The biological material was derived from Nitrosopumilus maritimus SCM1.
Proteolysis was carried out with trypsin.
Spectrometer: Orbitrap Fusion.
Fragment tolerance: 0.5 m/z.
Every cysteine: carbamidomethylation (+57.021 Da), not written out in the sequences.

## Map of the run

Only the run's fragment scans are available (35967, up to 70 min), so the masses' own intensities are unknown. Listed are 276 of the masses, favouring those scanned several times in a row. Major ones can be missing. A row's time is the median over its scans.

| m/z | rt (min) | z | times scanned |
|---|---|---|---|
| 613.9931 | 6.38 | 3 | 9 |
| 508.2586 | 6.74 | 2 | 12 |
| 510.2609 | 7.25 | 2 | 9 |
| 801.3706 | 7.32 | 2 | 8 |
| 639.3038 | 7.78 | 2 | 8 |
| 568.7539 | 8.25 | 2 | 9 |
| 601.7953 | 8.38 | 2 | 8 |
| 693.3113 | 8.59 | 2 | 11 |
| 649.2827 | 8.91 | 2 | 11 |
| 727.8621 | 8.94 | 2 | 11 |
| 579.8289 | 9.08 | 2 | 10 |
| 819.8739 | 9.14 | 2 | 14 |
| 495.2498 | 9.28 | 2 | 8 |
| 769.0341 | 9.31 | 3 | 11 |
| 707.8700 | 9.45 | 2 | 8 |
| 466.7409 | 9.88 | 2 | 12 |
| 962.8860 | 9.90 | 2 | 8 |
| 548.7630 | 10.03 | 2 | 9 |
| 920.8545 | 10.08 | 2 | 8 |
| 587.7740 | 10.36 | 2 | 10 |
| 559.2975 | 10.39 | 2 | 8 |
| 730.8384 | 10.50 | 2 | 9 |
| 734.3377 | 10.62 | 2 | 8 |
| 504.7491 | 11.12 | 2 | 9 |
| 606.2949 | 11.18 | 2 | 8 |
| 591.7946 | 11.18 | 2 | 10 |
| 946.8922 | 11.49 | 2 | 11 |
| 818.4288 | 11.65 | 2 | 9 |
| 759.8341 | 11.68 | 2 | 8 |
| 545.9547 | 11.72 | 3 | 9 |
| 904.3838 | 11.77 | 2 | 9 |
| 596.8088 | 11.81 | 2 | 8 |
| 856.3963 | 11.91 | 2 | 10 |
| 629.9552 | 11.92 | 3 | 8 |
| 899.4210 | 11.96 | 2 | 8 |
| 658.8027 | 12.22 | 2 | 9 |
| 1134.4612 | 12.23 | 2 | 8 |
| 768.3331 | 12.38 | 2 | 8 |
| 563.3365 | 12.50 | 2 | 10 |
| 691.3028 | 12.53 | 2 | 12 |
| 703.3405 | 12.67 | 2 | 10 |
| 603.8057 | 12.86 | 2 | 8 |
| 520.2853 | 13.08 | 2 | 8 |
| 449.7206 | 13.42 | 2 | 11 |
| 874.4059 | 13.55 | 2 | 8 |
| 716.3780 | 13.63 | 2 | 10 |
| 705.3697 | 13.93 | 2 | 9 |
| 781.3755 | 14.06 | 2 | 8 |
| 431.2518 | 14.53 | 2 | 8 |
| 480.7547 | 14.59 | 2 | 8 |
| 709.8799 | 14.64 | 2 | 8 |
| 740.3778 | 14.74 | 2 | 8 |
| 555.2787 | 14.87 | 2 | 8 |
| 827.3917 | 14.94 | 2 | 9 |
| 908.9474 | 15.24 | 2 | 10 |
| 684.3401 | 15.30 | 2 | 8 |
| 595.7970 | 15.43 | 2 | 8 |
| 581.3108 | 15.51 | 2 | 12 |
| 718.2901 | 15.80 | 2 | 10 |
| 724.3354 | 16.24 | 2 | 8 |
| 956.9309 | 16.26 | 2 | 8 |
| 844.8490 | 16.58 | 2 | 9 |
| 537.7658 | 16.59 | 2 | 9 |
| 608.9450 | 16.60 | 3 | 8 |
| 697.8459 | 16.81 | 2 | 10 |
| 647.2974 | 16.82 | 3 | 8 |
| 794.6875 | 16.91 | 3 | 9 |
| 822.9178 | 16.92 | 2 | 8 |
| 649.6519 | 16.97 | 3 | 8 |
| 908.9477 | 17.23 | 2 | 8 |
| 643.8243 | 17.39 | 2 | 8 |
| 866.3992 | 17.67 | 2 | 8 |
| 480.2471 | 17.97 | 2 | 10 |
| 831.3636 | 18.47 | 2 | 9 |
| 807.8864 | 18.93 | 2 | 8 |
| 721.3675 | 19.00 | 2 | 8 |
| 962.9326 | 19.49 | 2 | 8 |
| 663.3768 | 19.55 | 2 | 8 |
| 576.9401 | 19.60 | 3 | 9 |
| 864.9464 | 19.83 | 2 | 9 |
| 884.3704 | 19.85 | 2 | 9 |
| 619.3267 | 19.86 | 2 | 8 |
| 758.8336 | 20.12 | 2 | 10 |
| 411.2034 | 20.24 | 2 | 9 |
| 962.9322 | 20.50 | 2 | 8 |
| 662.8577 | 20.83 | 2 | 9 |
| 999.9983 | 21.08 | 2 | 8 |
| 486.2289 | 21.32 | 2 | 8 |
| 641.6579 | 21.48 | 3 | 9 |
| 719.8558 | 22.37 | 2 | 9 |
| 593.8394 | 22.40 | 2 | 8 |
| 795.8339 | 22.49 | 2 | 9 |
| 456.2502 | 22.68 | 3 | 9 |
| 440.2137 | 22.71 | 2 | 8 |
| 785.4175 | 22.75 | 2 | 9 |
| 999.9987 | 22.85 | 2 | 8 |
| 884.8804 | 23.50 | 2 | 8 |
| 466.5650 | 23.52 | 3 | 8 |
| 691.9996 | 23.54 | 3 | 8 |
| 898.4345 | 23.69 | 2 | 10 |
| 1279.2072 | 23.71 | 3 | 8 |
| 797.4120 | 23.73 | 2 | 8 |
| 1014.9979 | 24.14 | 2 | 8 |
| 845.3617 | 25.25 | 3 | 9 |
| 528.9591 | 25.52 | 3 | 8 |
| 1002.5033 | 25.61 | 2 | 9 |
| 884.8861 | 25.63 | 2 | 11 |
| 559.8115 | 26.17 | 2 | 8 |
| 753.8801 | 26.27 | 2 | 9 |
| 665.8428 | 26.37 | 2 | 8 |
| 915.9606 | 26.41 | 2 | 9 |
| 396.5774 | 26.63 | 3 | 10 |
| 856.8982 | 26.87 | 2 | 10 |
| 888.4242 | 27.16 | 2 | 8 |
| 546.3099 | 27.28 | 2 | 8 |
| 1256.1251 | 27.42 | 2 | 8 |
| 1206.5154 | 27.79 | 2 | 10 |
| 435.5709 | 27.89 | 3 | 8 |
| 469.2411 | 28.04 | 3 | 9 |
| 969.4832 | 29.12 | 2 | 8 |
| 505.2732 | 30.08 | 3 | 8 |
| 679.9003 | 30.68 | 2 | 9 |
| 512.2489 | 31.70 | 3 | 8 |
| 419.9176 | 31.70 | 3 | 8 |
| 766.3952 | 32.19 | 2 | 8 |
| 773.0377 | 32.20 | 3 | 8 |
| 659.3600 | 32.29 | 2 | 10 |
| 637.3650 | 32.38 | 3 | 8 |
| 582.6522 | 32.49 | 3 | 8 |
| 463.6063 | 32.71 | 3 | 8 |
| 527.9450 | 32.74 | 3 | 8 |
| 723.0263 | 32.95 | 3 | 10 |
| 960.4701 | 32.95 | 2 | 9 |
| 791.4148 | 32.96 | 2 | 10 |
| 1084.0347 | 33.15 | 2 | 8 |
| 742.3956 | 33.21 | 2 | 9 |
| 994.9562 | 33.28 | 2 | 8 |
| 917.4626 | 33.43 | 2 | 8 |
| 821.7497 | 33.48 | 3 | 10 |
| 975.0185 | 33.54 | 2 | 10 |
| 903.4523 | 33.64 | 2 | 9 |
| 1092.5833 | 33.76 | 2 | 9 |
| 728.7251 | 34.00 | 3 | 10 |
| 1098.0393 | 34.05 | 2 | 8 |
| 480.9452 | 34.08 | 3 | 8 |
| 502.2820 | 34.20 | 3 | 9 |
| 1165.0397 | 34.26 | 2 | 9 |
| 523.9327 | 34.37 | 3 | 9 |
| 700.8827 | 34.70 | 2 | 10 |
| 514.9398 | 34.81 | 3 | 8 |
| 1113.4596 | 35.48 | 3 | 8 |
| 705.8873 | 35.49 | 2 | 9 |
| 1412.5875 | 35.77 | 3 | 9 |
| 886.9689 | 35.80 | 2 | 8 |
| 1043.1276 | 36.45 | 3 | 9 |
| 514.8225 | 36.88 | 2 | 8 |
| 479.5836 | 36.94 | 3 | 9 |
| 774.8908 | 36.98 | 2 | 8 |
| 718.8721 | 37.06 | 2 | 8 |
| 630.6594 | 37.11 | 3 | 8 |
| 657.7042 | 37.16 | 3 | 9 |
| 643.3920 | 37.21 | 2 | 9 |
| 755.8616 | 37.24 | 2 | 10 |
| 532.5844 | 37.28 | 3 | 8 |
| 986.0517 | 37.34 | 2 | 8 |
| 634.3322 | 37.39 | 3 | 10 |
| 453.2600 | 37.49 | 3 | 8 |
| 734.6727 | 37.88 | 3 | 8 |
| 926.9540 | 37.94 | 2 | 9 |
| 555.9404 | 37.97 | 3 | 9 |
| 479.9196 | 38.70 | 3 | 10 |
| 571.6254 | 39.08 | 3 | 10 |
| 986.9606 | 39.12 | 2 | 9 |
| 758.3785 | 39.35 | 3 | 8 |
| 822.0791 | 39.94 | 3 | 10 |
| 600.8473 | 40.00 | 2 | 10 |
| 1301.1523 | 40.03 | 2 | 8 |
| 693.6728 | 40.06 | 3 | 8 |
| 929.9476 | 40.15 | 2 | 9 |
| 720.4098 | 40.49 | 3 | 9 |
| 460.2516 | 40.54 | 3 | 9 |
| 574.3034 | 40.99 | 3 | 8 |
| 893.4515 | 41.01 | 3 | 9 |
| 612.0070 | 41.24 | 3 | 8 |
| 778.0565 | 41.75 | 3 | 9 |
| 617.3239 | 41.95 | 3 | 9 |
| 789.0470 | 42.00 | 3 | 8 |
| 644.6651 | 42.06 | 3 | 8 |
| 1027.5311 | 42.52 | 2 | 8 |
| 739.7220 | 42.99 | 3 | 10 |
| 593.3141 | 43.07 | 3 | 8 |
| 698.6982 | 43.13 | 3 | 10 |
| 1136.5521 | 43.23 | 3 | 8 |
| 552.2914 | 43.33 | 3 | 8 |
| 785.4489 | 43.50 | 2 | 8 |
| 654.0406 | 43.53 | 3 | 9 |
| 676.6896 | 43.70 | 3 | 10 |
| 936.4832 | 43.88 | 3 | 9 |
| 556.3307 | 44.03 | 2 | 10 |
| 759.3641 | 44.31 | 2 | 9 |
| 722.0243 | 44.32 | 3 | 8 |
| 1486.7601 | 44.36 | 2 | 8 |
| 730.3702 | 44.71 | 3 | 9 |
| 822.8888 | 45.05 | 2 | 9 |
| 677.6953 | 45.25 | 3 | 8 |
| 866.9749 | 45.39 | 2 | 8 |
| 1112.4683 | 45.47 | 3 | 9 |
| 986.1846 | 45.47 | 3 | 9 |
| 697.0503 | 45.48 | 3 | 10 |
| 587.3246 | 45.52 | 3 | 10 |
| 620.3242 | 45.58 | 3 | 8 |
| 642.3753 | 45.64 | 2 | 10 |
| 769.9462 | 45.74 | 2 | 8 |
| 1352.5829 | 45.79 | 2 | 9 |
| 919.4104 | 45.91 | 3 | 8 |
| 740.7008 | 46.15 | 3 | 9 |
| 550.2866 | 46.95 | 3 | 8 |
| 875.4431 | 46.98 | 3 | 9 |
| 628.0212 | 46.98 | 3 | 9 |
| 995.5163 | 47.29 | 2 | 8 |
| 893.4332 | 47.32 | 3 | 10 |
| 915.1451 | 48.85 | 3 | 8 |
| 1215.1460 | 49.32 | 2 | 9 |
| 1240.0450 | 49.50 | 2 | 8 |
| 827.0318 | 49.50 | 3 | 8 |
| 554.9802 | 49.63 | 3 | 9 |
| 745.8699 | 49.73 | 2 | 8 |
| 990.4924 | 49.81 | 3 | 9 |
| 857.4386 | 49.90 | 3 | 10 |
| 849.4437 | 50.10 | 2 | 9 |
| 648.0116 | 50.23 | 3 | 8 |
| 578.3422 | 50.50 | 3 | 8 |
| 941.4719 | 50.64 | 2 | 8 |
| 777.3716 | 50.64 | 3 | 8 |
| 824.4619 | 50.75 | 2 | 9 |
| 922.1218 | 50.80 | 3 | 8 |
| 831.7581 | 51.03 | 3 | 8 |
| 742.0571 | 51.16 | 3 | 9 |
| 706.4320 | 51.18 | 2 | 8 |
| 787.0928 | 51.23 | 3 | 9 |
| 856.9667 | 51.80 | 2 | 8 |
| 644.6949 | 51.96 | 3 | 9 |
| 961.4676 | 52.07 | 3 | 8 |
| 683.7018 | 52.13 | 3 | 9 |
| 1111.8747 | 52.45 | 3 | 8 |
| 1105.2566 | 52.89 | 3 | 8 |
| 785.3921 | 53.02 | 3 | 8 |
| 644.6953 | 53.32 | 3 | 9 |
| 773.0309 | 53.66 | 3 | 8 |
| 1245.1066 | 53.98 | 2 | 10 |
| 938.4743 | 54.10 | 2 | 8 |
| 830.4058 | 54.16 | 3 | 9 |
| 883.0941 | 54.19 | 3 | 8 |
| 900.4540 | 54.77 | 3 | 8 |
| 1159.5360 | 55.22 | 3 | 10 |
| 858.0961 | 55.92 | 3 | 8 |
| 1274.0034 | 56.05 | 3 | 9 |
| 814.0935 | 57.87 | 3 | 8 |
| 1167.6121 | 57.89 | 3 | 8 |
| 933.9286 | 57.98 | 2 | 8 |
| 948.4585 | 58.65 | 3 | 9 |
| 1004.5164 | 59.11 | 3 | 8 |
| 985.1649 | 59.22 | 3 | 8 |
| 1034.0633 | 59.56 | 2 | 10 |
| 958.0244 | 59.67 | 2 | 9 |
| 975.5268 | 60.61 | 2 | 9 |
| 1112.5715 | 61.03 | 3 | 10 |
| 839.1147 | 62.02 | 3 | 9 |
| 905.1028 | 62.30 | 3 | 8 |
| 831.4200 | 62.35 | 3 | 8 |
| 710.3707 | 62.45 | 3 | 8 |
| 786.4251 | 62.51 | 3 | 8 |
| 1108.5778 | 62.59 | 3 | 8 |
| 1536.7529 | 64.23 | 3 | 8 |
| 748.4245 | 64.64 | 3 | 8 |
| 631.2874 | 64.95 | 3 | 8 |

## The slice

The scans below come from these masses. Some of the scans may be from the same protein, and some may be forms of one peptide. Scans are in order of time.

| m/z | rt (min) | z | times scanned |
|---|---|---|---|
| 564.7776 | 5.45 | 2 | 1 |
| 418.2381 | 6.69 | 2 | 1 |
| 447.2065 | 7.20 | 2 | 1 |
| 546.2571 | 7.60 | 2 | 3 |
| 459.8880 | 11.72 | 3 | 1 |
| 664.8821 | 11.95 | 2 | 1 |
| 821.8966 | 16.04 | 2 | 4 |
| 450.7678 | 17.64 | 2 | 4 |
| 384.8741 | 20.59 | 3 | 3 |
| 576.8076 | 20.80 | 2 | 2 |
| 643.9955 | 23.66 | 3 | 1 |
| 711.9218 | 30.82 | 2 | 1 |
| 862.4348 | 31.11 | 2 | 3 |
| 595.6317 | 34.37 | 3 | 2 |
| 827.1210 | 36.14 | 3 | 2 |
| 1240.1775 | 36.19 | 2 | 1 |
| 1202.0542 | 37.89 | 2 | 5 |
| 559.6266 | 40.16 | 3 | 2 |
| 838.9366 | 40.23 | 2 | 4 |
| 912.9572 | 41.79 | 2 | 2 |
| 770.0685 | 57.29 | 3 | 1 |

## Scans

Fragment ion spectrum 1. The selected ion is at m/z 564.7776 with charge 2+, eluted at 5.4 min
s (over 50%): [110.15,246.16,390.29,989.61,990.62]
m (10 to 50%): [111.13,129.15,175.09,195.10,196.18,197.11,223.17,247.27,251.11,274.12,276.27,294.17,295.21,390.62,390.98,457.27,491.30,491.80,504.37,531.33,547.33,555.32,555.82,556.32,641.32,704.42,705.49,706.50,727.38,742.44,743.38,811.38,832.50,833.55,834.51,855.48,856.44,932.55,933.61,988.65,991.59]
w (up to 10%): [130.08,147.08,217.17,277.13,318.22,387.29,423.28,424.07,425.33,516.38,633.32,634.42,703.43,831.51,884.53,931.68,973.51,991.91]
Ion assignments:
147.08 y1 +K
318.22 y3 +GN
504.37 y5 +AD
641.32 y6 +H
742.44 y7 +T
855.48 y8 +I
274.12 b2 +CI
387.29 b3 +I
811.38 b7
129.15 y1-H2O
246.16 a2
555.32 p-H2O^2
110.15 Imm-H
743.38 y7 isotope
856.44 y8 isotope
Peptide: CIITHADGNK [99%]
Source protein: Aconitate hydratase (Nmar_1482, A9A4S4)

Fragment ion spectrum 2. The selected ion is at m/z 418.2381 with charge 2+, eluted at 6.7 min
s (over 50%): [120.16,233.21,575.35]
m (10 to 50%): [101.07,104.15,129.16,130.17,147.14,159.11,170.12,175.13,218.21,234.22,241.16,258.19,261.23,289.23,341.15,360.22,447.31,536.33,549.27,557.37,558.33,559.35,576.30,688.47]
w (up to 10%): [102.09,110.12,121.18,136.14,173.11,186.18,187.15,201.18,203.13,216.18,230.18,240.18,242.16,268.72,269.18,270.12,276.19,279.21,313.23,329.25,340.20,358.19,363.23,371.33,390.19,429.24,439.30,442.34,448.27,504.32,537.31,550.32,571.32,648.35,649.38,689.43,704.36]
Ion assignments:
147.14 y1 +K
218.21 y2 +A
289.23 y3 +A
360.22 y4 +A
447.31 y5 +S
575.35 y6 +Q
688.47 y7 +L
261.23 b2 +FL
129.16 y1-H2O
201.18 y2-NH3
429.24 y5-H2O
557.37 y6-H2O
558.33 y6-NH3
371.33 b3-H2O
233.21 a2
559.35 y6-NH3 isotope
576.30 y6 isotope
Peptide: FLQSAAAK [99%]
Source protein: Aconitate hydratase (Nmar_1482, A9A4S4)

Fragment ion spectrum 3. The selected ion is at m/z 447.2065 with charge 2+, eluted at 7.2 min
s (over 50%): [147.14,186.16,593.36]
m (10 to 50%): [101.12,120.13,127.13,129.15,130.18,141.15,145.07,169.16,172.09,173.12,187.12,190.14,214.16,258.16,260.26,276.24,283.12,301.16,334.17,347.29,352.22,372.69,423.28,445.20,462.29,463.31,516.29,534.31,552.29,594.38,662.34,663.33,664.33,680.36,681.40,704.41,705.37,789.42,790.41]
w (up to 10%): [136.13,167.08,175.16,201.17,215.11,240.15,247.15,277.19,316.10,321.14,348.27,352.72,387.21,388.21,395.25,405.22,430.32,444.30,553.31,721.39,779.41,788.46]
Ion assignments:
147.14 y1 +K
260.26 y2 +L
347.29 y3 +S
462.29 y4 +D
593.36 y5 +M
721.39 y6 +Q
173.12 b2 +DG
301.16 b3 +Q
129.15 y1-H2O
444.30 y4-H2O
704.41 y6-NH3
283.12 b3-H2O
145.07 a2
463.31 y4 isotope
594.38 y5 isotope
705.37 y6-NH3 isotope
Peptide: DGQMDSLK [99%]
Source protein: Aconitate hydratase (Nmar_1482, A9A4S4)

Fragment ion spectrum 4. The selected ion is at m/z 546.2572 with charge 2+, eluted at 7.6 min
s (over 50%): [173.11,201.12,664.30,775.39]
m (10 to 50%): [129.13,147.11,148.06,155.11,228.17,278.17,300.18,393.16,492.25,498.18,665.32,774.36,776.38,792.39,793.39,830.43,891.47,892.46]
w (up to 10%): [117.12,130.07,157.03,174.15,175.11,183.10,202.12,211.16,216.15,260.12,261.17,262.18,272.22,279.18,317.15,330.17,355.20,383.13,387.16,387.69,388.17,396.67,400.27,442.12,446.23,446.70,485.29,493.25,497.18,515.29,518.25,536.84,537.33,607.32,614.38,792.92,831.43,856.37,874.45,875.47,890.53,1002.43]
Ion assignments:
147.11 y1 +K
278.17 y2 +M
393.16 y3 +D
492.25 y4 +V
607.32 y5 +D
664.30 y6 +G
792.39 y7 +Q
396.67 y7^2
891.47 y8 +V
446.23 y8^2
201.12 b2 +AE
300.18 b3 +V
485.29 b5 +QG
129.13 y1-H2O
260.12 y2-H2O
261.17 y2-NH3
774.36 y7-H2O
775.39 y7-NH3
874.45 y8-NH3
1002.43 y9-H2O
183.10 b2-H2O
173.11 a2
272.22 a3
400.27 a4
537.33 p-H2O^2
493.25 y4 isotope
665.32 y6 isotope
776.38 y7-NH3 isotope
892.46 y8 isotope
Peptide: AEVQGDVDMK [99%]
Source protein: Aconitate hydratase (Nmar_1482, A9A4S4)

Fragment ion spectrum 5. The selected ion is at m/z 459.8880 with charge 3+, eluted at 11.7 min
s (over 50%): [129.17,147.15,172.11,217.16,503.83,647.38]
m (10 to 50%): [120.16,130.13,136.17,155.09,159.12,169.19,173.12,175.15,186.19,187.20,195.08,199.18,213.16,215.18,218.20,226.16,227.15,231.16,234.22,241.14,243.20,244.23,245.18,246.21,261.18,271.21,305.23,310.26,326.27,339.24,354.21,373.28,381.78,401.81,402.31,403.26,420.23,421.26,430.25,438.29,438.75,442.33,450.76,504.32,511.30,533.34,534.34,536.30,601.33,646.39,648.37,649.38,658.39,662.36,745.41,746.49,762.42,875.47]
Ion assignments:
147.15 y1 +K
261.18 y2 +N
511.30 y4 +SY
217.16 y5^3 +H
762.42 y6 +N
381.78 y6^2
875.47 y7 +L
438.29 y7^2
503.83 y8^2 +M
129.17 y1-H2O
241.14 b2-H2O
354.21 b3-H2O
231.16 a2
136.17 Imm-Y
Peptide: EEIMLNHSYNK [99%]
Source protein: Aconitate hydratase (Nmar_1482, A9A4S4)

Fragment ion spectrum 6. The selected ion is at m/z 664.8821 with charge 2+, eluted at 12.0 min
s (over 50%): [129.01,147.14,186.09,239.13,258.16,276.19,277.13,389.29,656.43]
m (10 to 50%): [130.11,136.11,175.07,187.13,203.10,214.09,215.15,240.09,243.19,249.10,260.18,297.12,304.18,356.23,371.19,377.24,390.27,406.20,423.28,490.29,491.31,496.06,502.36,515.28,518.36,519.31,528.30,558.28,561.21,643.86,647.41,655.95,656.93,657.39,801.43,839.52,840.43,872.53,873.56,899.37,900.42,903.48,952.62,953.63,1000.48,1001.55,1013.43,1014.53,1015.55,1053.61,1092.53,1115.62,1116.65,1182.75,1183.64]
Ion assignments:
147.14 y1 +K
276.19 y2 +E
377.24 y3 +T
490.29 y4 +L
801.43 y7 +PLT
1115.62 y10 +TGR
558.28 y10^2
214.09 b2 +NV
528.30 b5 +TGR
839.52 b8 +PLT
952.62 b9 +L
1053.61 b10 +T
1182.75 b11 +E
129.01 y1-H2O
297.12 b3-H2O
186.09 a2
655.95 p-H2O^2
840.43 b8 isotope
1183.64 b11 isotope
Peptide: NVTGRPLTLTEK [99%]
Source protein: Aconitate hydratase (Nmar_1482, A9A4S4)

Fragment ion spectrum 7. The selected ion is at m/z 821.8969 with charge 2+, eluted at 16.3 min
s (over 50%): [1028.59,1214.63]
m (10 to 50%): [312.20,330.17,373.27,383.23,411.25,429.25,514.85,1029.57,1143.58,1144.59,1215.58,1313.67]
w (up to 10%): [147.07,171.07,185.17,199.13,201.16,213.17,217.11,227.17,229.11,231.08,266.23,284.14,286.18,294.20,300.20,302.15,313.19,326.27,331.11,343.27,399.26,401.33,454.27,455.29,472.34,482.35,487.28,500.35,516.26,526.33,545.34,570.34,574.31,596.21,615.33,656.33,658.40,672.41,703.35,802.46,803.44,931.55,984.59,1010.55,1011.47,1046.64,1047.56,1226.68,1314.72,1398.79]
Ion assignments:
147.07 y1 +K
373.27 y3 +PE
487.28 y4 +N
574.31 y5 +S
703.35 y6 +E
802.46 y7 +V
931.55 y8 +E
1028.59 y9 +P
514.85 y9^2
1143.58 y10 +D
1214.63 y11 +A
1313.67 y12 +V
217.11 b2 +ES
330.17 b3 +L
429.25 b4 +V
500.35 b5 +A
615.33 b6 +D
1010.55 y9-H2O
1011.47 y9-NH3
199.13 b2-H2O
312.20 b3-H2O
411.25 b4-H2O
482.35 b5-H2O
302.15 a3
401.33 a4
472.34 a5
803.44 y7 isotope
1029.57 y9 isotope
1144.59 y10 isotope
1215.58 y11 isotope
1314.72 y12 isotope
Peptide: ESLVADPEVESNPEK [99%]
Source protein: Aconitate hydratase (Nmar_1482, A9A4S4)

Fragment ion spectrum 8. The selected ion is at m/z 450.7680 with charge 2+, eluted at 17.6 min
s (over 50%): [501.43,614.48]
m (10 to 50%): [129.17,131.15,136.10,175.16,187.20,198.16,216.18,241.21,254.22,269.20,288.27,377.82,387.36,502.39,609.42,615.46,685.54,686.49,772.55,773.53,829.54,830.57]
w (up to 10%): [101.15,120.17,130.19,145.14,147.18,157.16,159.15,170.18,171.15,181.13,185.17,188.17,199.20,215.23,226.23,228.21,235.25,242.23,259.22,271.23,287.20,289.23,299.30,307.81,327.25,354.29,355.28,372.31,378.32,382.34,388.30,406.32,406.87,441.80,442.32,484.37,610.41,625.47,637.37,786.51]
Ion assignments:
175.16 y1 +R
288.27 y2 +L
387.36 y3 +V
501.43 y4 +N
614.48 y5 +L
307.81 y5^2
685.54 y6 +A
772.55 y7 +S
829.54 y8 +G
129.17 b2 +AG
216.18 b3 +S
287.20 b4 +A
157.16 y1-H2O
271.23 y2-NH3
484.37 y4-NH3
377.82 y7-H2O^2
406.32 y8-H2O^2
198.16 b3-H2O
269.20 b4-H2O
382.34 b5-H2O
101.15 a2
259.22 a4
372.31 a5
441.80 p-H2O^2
388.30 y3 isotope
502.39 y4 isotope
615.46 y5 isotope
686.49 y6 isotope
773.53 y7 isotope
830.57 y8 isotope
Peptide: AGSALNVLR [99%]
Source protein: Aconitate hydratase (Nmar_1482, A9A4S4)

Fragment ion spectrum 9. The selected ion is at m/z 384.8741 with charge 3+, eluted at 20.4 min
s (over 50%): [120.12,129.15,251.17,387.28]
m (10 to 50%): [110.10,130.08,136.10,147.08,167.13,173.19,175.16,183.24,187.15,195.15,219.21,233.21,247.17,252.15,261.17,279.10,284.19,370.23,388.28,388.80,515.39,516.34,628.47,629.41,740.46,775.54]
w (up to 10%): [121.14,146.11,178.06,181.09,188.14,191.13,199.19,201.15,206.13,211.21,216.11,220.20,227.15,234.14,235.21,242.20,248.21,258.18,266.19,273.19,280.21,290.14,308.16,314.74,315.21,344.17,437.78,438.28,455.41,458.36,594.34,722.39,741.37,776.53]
Ion assignments:
175.16 y1 +R
290.14 y2 +D
387.28 y3 +P
515.39 y4 +K
258.18 y4^2
628.47 y5 +L
314.74 y5^2
775.54 y6 +F
437.78 y7^2 +V
279.10 b2 +DY
273.19 y2-NH3
370.23 y3-NH3
261.17 b2-H2O
251.17 a2
120.12 Imm-F
136.10 Imm-Y
516.34 y4 isotope
629.41 y5 isotope
776.53 y6 isotope
Peptide: DYVFLKPDR [99%]
Source protein: Aconitate hydratase (Nmar_1482, A9A4S4)

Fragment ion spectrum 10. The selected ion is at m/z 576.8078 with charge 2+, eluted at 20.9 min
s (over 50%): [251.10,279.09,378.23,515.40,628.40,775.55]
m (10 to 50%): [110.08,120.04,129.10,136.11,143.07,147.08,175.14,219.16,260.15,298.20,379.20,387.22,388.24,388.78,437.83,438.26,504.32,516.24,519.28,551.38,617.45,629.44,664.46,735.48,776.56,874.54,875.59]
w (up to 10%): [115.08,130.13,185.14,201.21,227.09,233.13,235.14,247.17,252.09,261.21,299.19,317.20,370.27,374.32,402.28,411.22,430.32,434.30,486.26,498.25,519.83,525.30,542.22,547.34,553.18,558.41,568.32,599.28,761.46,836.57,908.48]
Same neutral mass as scan 9, in a different charge state and at about the same time. The peaks in common include scan 9's b2, y1, y3, y4, y5, y6 and y7^2.
Ion assignments:
175.14 y1 +R
387.22 y3 +PD
515.40 y4 +K
628.40 y5 +L
775.55 y6 +F
874.54 y7 +V
437.83 y7^2
519.28 y8^2 +Y
279.09 b2 +DY
378.23 b3 +V
525.30 b4 +F
498.25 y4-NH3
251.10 a2
120.04 Imm-F
136.11 Imm-Y
379.20 b3 isotope
516.24 y4 isotope
629.44 y5 isotope
776.56 y6 isotope
875.59 y7 isotope
Peptide: DYVFLKPDR [99%]
Source protein: Aconitate hydratase (Nmar_1482, A9A4S4)

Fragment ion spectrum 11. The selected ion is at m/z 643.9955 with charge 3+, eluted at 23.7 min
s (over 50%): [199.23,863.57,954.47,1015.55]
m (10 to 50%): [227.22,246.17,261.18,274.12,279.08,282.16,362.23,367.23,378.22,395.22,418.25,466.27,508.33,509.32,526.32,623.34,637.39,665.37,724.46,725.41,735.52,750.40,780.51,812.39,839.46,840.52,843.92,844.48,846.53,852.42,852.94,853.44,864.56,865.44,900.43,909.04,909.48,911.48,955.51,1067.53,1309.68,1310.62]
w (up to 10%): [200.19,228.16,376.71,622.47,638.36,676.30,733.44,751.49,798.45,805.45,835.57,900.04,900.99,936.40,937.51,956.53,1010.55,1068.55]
Ion assignments:
261.18 y3 +GGK
362.23 y4 +T
509.32 y5 +F
623.34 y6 +N
724.46 y7 +T
839.46 y8 +D
954.47 y9 +D
1067.53 y10 +I
1309.68 y12 +NQ
780.51 y14^2 +HL
852.42 y16^2 +SG
909.04 y17^2 +L
227.22 b2 +IL
508.33 b5 +SGH
735.52 b7 +LN
863.57 b8 +Q
835.57 b15^2
936.40 y9-H2O
900.04 y17-H2O^2
846.53 b8-NH3
199.23 a2
840.52 y8 isotope
864.56 b8 isotope
955.51 y9 isotope
1068.55 y10 isotope
1310.62 y12 isotope
Peptide: ILSGHLNQIDDTNFTGGK [99%]
Source protein: Aconitate hydratase (Nmar_1482, A9A4S4)

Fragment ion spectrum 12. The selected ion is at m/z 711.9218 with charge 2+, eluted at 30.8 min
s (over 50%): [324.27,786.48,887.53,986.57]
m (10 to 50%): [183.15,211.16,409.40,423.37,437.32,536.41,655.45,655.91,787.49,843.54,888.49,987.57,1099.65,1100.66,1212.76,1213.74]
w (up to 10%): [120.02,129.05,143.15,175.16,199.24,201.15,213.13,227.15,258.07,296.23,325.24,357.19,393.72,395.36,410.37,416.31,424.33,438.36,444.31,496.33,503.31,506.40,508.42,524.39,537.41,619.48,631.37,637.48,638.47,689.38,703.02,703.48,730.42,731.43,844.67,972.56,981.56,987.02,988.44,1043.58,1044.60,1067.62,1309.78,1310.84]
Ion assignments:
175.16 y1 +R
416.31 y3 +QI
689.38 y6 +GSE
786.48 y7 +P
393.72 y7^2
887.53 y8 +T
444.31 y8^2
986.57 y9 +V
1099.65 y10 +L
1212.76 y11 +L
1309.78 y12 +P
655.45 y12^2
211.16 b2 +IP
324.27 b3 +L
437.32 b4 +L
536.41 b5 +V
637.48 b6 +T
619.48 b6-H2O
183.15 a2
296.23 a3
409.40 a4
508.42 a5
703.02 p-H2O^2
438.36 b4 isotope
537.41 b5 isotope
638.47 b6 isotope
787.49 y7 isotope
888.49 y8 isotope
1100.66 y10 isotope
1213.74 y11 isotope
1310.84 y12 isotope
Peptide: IPLLVTPGSEQIR [99%]
Source protein: Aconitate hydratase (Nmar_1482, A9A4S4)

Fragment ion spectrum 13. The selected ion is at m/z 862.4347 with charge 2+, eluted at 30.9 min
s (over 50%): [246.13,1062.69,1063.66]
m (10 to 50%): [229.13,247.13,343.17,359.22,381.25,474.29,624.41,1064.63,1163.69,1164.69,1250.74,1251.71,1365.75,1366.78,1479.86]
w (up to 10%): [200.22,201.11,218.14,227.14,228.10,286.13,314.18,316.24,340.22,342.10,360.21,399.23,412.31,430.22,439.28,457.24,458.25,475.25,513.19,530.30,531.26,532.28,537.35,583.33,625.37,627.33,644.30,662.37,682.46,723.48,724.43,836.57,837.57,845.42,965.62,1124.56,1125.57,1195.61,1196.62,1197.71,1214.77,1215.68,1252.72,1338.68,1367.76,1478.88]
Ion assignments:
381.25 y3 +YAK
537.35 y5 +GV
624.41 y6 +S
723.48 y7 +V
836.57 y8 +L
965.62 y9 +E
1062.69 y10 +P
1163.69 y11 +T
1250.74 y12 +S
1365.75 y13 +D
1478.88 y14 +I
246.13 b2 +MN
359.22 b3 +I
474.29 b4 +D
662.37 b6 +ST
200.22 y2-H2O
201.11 y2-NH3
228.10 b2-H2O
229.13 b2-NH3
342.10 b3-NH3
457.24 b4-NH3
644.30 b6-H2O
360.21 b3 isotope
475.25 b4 isotope
625.37 y6 isotope
837.57 y8 isotope
1063.66 y10 isotope
Peptide: MNIDSTPELVSGVYAK [99%]
Source protein: Aconitate hydratase (Nmar_1482, A9A4S4)

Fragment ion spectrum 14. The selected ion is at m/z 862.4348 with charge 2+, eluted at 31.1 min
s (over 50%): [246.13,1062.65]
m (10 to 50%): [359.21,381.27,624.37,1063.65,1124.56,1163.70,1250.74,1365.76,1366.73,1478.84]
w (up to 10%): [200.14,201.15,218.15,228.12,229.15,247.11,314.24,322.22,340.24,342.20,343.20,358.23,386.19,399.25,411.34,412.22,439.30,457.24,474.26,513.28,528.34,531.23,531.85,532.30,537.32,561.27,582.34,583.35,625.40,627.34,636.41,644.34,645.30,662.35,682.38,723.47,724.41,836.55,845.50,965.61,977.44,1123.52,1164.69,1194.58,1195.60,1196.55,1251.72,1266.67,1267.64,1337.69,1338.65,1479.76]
Same precursor as scan 13 and at about the same time. Shared peaks include that scan's y7, y8, y9, y10, y11, y12, y13 and y14.
Ion assignments:
381.27 y3 +YAK
537.32 y5 +GV
624.37 y6 +S
723.47 y7 +V
836.55 y8 +L
965.61 y9 +E
1062.65 y10 +P
531.85 y10^2
1163.70 y11 +T
582.34 y11^2
1250.74 y12 +S
1365.76 y13 +D
1478.84 y14 +I
246.13 b2 +MN
359.21 b3 +I
474.26 b4 +D
561.27 b5 +S
662.35 b6 +T
200.14 y2-H2O
201.15 y2-NH3
228.12 b2-H2O
229.15 b2-NH3
342.20 b3-NH3
457.24 b4-NH3
644.34 b6-H2O
625.40 y6 isotope
724.41 y7 isotope
1063.65 y10 isotope
1164.69 y11 isotope
1251.72 y12 isotope
1366.73 y13 isotope
1479.76 y14 isotope
Peptide: MNIDSTPELVSGVYAK [99%]
Source protein: Aconitate hydratase (Nmar_1482, A9A4S4)

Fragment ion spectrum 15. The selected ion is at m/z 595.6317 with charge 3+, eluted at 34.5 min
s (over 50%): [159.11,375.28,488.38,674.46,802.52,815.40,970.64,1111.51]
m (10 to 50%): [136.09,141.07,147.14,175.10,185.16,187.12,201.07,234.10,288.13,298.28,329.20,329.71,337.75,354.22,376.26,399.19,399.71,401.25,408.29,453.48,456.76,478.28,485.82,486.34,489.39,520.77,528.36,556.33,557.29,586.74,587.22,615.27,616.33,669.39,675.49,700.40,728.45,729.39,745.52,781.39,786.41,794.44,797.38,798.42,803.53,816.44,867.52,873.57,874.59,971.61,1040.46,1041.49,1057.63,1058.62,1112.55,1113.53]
Ion assignments:
175.10 y1 +R
288.13 y2 +L
375.28 y3 +S
488.38 y4 +L
674.46 y5 +W
337.75 y5^2
745.52 y6 +A
802.52 y7 +G
873.57 y8 +A
970.64 y9 +P
485.82 y9^2
1057.63 y10 +S
478.28 b4
615.27 b5 +H
815.40 b7 +IS
408.29 b7^2
456.76 b8^2 +P
1040.46 b10 +AG
520.77 b10^2
1111.51 b11 +A
556.33 b11^2
797.38 b7-H2O
234.10 a2
700.40 a6
728.45 b6 or y6-NH3
159.11 Imm-W
376.26 y3 isotope
489.39 y4 isotope
616.33 b5 isotope
675.49 y5 isotope
798.42 b7-H2O isotope
803.53 y7 isotope
816.44 b7 isotope
874.59 y8 isotope
971.61 y9 isotope
1058.62 y10 isotope
1112.55 b11 isotope
Peptide: CTTDHISPAGAWLSLR [99%]
Source protein: Aconitate hydratase (Nmar_1482, A9A4S4)

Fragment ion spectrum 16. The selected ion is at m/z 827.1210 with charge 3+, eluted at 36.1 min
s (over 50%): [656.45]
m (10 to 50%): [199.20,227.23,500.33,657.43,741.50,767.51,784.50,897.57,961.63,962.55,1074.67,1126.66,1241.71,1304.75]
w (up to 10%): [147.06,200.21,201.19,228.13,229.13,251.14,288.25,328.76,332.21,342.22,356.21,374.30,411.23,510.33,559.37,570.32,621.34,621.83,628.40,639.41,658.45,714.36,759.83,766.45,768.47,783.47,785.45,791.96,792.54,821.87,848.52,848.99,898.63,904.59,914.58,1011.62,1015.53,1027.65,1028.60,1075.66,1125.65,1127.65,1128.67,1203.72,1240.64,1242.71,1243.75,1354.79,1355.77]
Ion assignments:
147.06 y1 +K
374.30 y3 +QV
559.37 y5 +GQ
656.45 y6 +P
328.76 y6^2
784.50 y7 +Q
897.57 y8 +L
1011.62 y9 +N
1125.65 y10 +N
227.23 b2 +IL
714.36 b6
914.58 b8 +IS
1027.65 b9 +L
1126.66 b10 +V
1241.71 b11 +D
621.34 b11^2
1354.79 b12 +L
791.96 b14^2 +NN
848.52 b15^2 +L
639.41 y6-NH3
766.45 y7-H2O
767.51 y7-NH3
199.20 a2
657.43 y6 isotope
768.47 y7-NH3 isotope
785.45 y7 isotope
898.63 y8 isotope
1028.60 b9 isotope
1127.65 b10 isotope
1242.71 b11 isotope
1355.77 b12 isotope
Peptide: ILEDDKISLVDLNNLQPGQQVK [99%]
Source protein: Aconitate hydratase (Nmar_1482, A9A4S4)

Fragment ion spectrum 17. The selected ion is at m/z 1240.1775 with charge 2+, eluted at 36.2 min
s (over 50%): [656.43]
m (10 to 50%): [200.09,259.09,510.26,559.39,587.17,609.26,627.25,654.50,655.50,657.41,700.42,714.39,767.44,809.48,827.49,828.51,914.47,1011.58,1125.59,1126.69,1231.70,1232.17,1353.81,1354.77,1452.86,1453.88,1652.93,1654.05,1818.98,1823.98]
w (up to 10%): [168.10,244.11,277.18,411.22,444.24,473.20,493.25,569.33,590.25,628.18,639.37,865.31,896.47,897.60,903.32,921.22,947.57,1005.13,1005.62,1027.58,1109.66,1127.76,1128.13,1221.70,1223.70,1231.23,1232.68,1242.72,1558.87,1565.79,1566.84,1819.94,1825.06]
Same neutral mass as scan 16, in a different charge state and at about the same time. The peaks in common include scan 16's b8, b9, b10, y5, y6, y8, y9 and y10.
Ion assignments:
559.39 y5
656.43 y6 +P
897.60 y8 +LQ
1011.58 y9 +N
1125.59 y10 +N
1353.81 y12 +DL
1452.86 y13 +V
1652.93 y15 +SL
947.57 y17^2 +KI
1005.13 y18^2 +D
714.39 b6
827.49 b7 +I
914.47 b8 +S
1027.58 b9 +L
1126.69 b10 +V
1823.98 b16
639.37 y6-NH3
767.44 y7-NH3
1221.70 y11-NH3
569.33 b5-NH3
809.48 b7-H2O
896.47 b8-H2O
1109.66 b10-NH3
1223.70 b11-H2O
1565.79 b14-NH3
1231.23 p-H2O^2
657.41 y6 isotope
828.51 b7 isotope
1127.76 b10 isotope
1453.88 y13 isotope
1566.84 b14-NH3 isotope
1654.05 y15 isotope
1825.06 b16 isotope
Peptide: ILEDDKISLVDLNNLQPGQQVK [99%]
Source protein: Aconitate hydratase (Nmar_1482, A9A4S4)

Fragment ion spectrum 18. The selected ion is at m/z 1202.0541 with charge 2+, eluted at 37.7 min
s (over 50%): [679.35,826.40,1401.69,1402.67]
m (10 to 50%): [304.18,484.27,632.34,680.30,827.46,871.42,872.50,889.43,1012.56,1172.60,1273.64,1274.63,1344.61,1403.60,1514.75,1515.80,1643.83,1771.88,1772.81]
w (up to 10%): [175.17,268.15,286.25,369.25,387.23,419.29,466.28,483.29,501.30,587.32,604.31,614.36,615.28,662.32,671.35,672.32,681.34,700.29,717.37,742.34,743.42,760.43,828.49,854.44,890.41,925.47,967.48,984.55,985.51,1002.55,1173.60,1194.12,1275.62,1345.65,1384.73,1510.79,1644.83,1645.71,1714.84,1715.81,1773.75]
Ion assignments:
175.17 y1 +R
304.18 y2 +E
419.29 y3 +D
679.35 y5 +PY
826.40 y6 +F
925.47 y7 +V
1012.56 y8 +S
1172.60 y9 +C
1273.64 y10 +T
1344.61 y11 +A
1401.69 y12 +G
1514.75 y13 +I
1643.83 y14 +E
1714.84 y15 +A
1771.88 y16 +G
387.23 b4
501.30 b5 +N
632.34 b6 +M
760.43 b8 +GA
889.43 b9 +E
1002.55 b10 +I
662.32 y5-NH3
1384.73 y12-NH3
268.15 b3-H2O
369.25 b4-H2O
483.29 b5-H2O
484.27 b5-NH3
614.36 b6-H2O
615.28 b6-NH3
671.35 b7-H2O
672.32 b7-NH3
742.34 b8-H2O
743.42 b8-NH3
871.42 b9-H2O
872.50 b9-NH3
984.55 b10-H2O
985.51 b10-NH3
604.31 a6
680.30 y5 isotope
827.46 y6 isotope
890.41 b9 isotope
1173.60 y9 isotope
1274.63 y10 isotope
1345.65 y11 isotope
1402.67 y12 isotope
1515.80 y13 isotope
1644.83 y14 isotope
1715.81 y15 isotope
1772.81 y16 isotope
Peptide: ATITNMGAEIGATCSVFPYDER [99%]
Source protein: Aconitate hydratase (Nmar_1482, A9A4S4)

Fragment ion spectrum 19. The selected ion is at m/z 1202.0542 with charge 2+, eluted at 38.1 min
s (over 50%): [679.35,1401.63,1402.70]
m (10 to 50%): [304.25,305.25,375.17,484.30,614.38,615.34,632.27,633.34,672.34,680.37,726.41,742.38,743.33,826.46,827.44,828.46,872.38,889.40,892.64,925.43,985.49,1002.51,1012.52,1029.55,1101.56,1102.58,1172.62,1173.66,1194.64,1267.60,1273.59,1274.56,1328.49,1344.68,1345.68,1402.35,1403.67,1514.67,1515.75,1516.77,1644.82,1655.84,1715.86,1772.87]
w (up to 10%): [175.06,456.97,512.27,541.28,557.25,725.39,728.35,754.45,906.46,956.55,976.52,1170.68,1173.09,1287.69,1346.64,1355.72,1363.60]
The same precursor as scan 18 and at about the same time. Recurring here: scan 18's y6, y7, y8, y9, y10, y11, y12 and y13.
Ion assignments:
175.06 y1 +R
304.25 y2 +E
679.35 y5 +PYD
826.46 y6 +F
925.43 y7 +V
1012.52 y8 +S
1172.62 y9 +C
1273.59 y10 +T
1344.68 y11 +A
1401.63 y12 +G
1514.67 y13 +I
632.27 b6
889.40 b9 +GAE
1002.51 b10 +I
484.30 b5-NH3
614.38 b6-H2O
672.34 b7-NH3
742.38 b8-H2O
743.33 b8-NH3
872.38 b9-NH3
985.49 b10-NH3
680.37 y5 isotope
827.44 y6 isotope
1274.56 y10 isotope
Peptide: ATITNMGAEIGATCSVFPYDER [99%]
Source protein: Aconitate hydratase (Nmar_1482, A9A4S4)

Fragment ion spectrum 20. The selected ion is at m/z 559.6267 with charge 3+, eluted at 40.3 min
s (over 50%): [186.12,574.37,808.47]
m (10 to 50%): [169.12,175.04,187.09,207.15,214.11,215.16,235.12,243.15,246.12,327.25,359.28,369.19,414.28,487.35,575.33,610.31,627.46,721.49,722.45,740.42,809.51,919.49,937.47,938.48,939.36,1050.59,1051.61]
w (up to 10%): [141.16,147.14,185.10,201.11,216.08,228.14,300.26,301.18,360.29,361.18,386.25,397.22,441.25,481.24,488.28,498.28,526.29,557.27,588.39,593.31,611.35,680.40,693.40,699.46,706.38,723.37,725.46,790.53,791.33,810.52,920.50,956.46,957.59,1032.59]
Ion assignments:
175.04 y1 +R
246.12 y2 +A
359.28 y3 +I
487.35 y4 +Q
574.37 y5 +S
721.49 y6 +F
808.47 y7 +S
937.47 y8 +E
1050.59 y9 +L
214.11 b2 +NV
327.25 b3 +L
441.25 b4 +N
498.28 b5 +G
627.46 b6 +E
740.42 b7 +L
956.46 b9 +ES
228.14 y2-H2O
557.27 y5-NH3
919.49 y8-H2O
1032.59 y9-H2O
481.24 b5-NH3
186.12 a2
360.29 y3 isotope
488.28 y4 isotope
575.33 y5 isotope
809.51 y7 isotope
920.50 y8-H2O isotope
938.48 y8 isotope
Peptide: NVLNGELESFSQIAR [99%]
Source protein: Aconitate hydratase (Nmar_1482, A9A4S4)

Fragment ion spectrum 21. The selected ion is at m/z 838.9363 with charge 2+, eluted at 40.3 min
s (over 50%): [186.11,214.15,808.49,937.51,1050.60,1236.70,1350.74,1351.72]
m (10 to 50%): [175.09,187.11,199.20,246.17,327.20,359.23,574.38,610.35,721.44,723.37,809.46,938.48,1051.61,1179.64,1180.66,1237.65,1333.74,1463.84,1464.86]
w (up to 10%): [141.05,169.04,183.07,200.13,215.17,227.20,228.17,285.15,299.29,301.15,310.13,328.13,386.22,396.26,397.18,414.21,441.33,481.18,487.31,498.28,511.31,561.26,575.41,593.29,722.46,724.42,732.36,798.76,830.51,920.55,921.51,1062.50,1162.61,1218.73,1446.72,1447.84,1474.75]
The same neutral mass as scan 20, in a different charge state and at about the same time. Shared peaks include that scan's y2, y3, y4, y5, y6, y7, y8 and y9.
Ion assignments:
175.09 y1 +R
246.17 y2 +A
359.23 y3 +I
487.31 y4 +Q
574.38 y5 +S
721.44 y6 +F
808.49 y7 +S
937.51 y8 +E
1050.60 y9 +L
1179.64 y10 +E
1236.70 y11 +G
1350.74 y12 +N
1463.84 y13 +L
732.36 y13^2
214.15 b2 +NV
327.20 b3 +L
441.33 b4 +N
498.28 b5 +G
228.17 y2-H2O
920.55 y8-NH3
1218.73 y11-H2O
1333.74 y12-NH3
1446.72 y13-NH3
310.13 b3-NH3
481.18 b5-NH3
610.35 b6-NH3
723.37 b7-NH3
186.11 a2
299.29 a3
1474.75 a14
575.41 y5 isotope
724.42 b7-NH3 isotope
809.46 y7 isotope
921.51 y8-NH3 isotope
1051.61 y9 isotope
1180.66 y10 isotope
1237.65 y11 isotope
1351.72 y12 isotope
1447.84 y13-NH3 isotope
1464.86 y13 isotope
Peptide: NVLNGELESFSQIAR [99%]
Source protein: Aconitate hydratase (Nmar_1482, A9A4S4)

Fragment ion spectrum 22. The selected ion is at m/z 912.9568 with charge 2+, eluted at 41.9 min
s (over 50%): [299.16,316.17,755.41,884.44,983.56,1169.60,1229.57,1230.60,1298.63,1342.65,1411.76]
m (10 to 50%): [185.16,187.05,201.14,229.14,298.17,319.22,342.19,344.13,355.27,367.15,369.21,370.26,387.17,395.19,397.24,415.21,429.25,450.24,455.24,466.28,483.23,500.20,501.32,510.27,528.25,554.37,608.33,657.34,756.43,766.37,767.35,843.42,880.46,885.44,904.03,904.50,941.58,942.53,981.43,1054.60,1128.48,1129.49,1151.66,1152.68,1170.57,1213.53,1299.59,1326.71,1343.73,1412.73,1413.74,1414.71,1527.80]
Ion assignments:
554.37 y4
766.37 y6 +PD
880.46 y7 +N
981.43 y8 +T
1128.48 y9 +F
1229.57 y10 +T
1342.65 y11 +L
299.16 b3 +QGL
483.23 b5 +LA
395.19 b4-NH3
466.28 b5-NH3
455.24 a5
904.03 p-H2O^2
767.35 y6 isotope
1129.49 y9 isotope
1230.60 y10 isotope
1343.73 y11 isotope
Peptide: QGLLALTFTNPDDYEK [99%]
Source protein: Aconitate hydratase (Nmar_1482, A9A4S4)

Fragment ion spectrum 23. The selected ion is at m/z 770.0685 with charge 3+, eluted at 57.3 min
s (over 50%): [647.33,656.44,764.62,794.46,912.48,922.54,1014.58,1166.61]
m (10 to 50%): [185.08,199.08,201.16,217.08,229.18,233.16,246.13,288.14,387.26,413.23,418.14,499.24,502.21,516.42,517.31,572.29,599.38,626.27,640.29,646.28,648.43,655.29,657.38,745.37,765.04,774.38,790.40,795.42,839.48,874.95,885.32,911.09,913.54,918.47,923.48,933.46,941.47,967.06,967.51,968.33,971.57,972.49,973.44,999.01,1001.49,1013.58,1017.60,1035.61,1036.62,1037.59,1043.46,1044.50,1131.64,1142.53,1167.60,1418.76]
Ion assignments:
516.42 y5
647.33 y6 +M
794.46 y7 +F
922.54 y8 +Q
1035.61 y9 +L
1166.61 y10 +M
626.27 b6
912.48 b9 +TGQ
1043.46 b10 +M
1142.53 b11 +V
572.29 b11^2
1017.60 y9-H2O
795.42 y7 isotope
913.54 b9 isotope
923.48 y8 isotope
1044.50 b10 isotope
1167.60 y10 isotope
Peptide: VALQDVTGQMVMLQFMQAGLK [90%]
Source protein: Aconitate hydratase (Nmar_1482, A9A4S4)

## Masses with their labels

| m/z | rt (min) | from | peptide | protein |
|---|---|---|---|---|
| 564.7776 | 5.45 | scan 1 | CIITHADGNK | Aconitate hydratase (A9A4S4) |
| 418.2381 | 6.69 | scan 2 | FLQSAAAK | Aconitate hydratase (A9A4S4) |
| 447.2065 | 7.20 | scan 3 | DGQMDSLK | Aconitate hydratase (A9A4S4) |
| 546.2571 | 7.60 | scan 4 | AEVQGDVDMK | Aconitate hydratase (A9A4S4) |
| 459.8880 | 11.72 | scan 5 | EEIMLNHSYNK | Aconitate hydratase (A9A4S4) |
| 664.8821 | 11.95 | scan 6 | NVTGRPLTLTEK | Aconitate hydratase (A9A4S4) |
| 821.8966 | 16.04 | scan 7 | ESLVADPEVESNPEK | Aconitate hydratase (A9A4S4) |
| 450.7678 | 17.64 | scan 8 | AGSALNVLR | Aconitate hydratase (A9A4S4) |
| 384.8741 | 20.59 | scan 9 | DYVFLKPDR | Aconitate hydratase (A9A4S4) |
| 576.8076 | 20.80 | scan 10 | DYVFLKPDR | Aconitate hydratase (A9A4S4) |
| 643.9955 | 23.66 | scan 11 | ILSGHLNQIDDTNFTGGK | Aconitate hydratase (A9A4S4) |
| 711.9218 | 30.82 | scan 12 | IPLLVTPGSEQIR | Aconitate hydratase (A9A4S4) |
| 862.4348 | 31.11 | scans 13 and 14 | MNIDSTPELVSGVYAK | Aconitate hydratase (A9A4S4) |
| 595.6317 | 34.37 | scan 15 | CTTDHISPAGAWLSLR | Aconitate hydratase (A9A4S4) |
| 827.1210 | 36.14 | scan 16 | ILEDDKISLVDLNNLQPGQQVK | Aconitate hydratase (A9A4S4) |
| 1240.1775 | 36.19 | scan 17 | ILEDDKISLVDLNNLQPGQQVK | Aconitate hydratase (A9A4S4) |
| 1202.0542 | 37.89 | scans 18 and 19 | ATITNMGAEIGATCSVFPYDER | Aconitate hydratase (A9A4S4) |
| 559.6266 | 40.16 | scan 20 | NVLNGELESFSQIAR | Aconitate hydratase (A9A4S4) |
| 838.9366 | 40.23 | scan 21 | NVLNGELESFSQIAR | Aconitate hydratase (A9A4S4) |
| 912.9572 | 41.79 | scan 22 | QGLLALTFTNPDDYEK | Aconitate hydratase (A9A4S4) |
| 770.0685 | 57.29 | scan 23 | VALQDVTGQMVMLQFMQAGLK | Aconitate hydratase (A9A4S4) |

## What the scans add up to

- Scans 1, 2, 3, 4, 5, 6, 7, 8, 9, 10, 11, 12, 13, 14, 15, 16, 17, 18, 19, 20, 21, 22 and 23: 18 peptides of Aconitate hydratase (Nmar_1482, A9A4S4). These scans cover residues 1-16, 26-85, 101-110, 122-129, 250-271, 293-307, 387-399, 405-412, 568-583, 610-624, 678-736 and 744-752 of its 754 residues.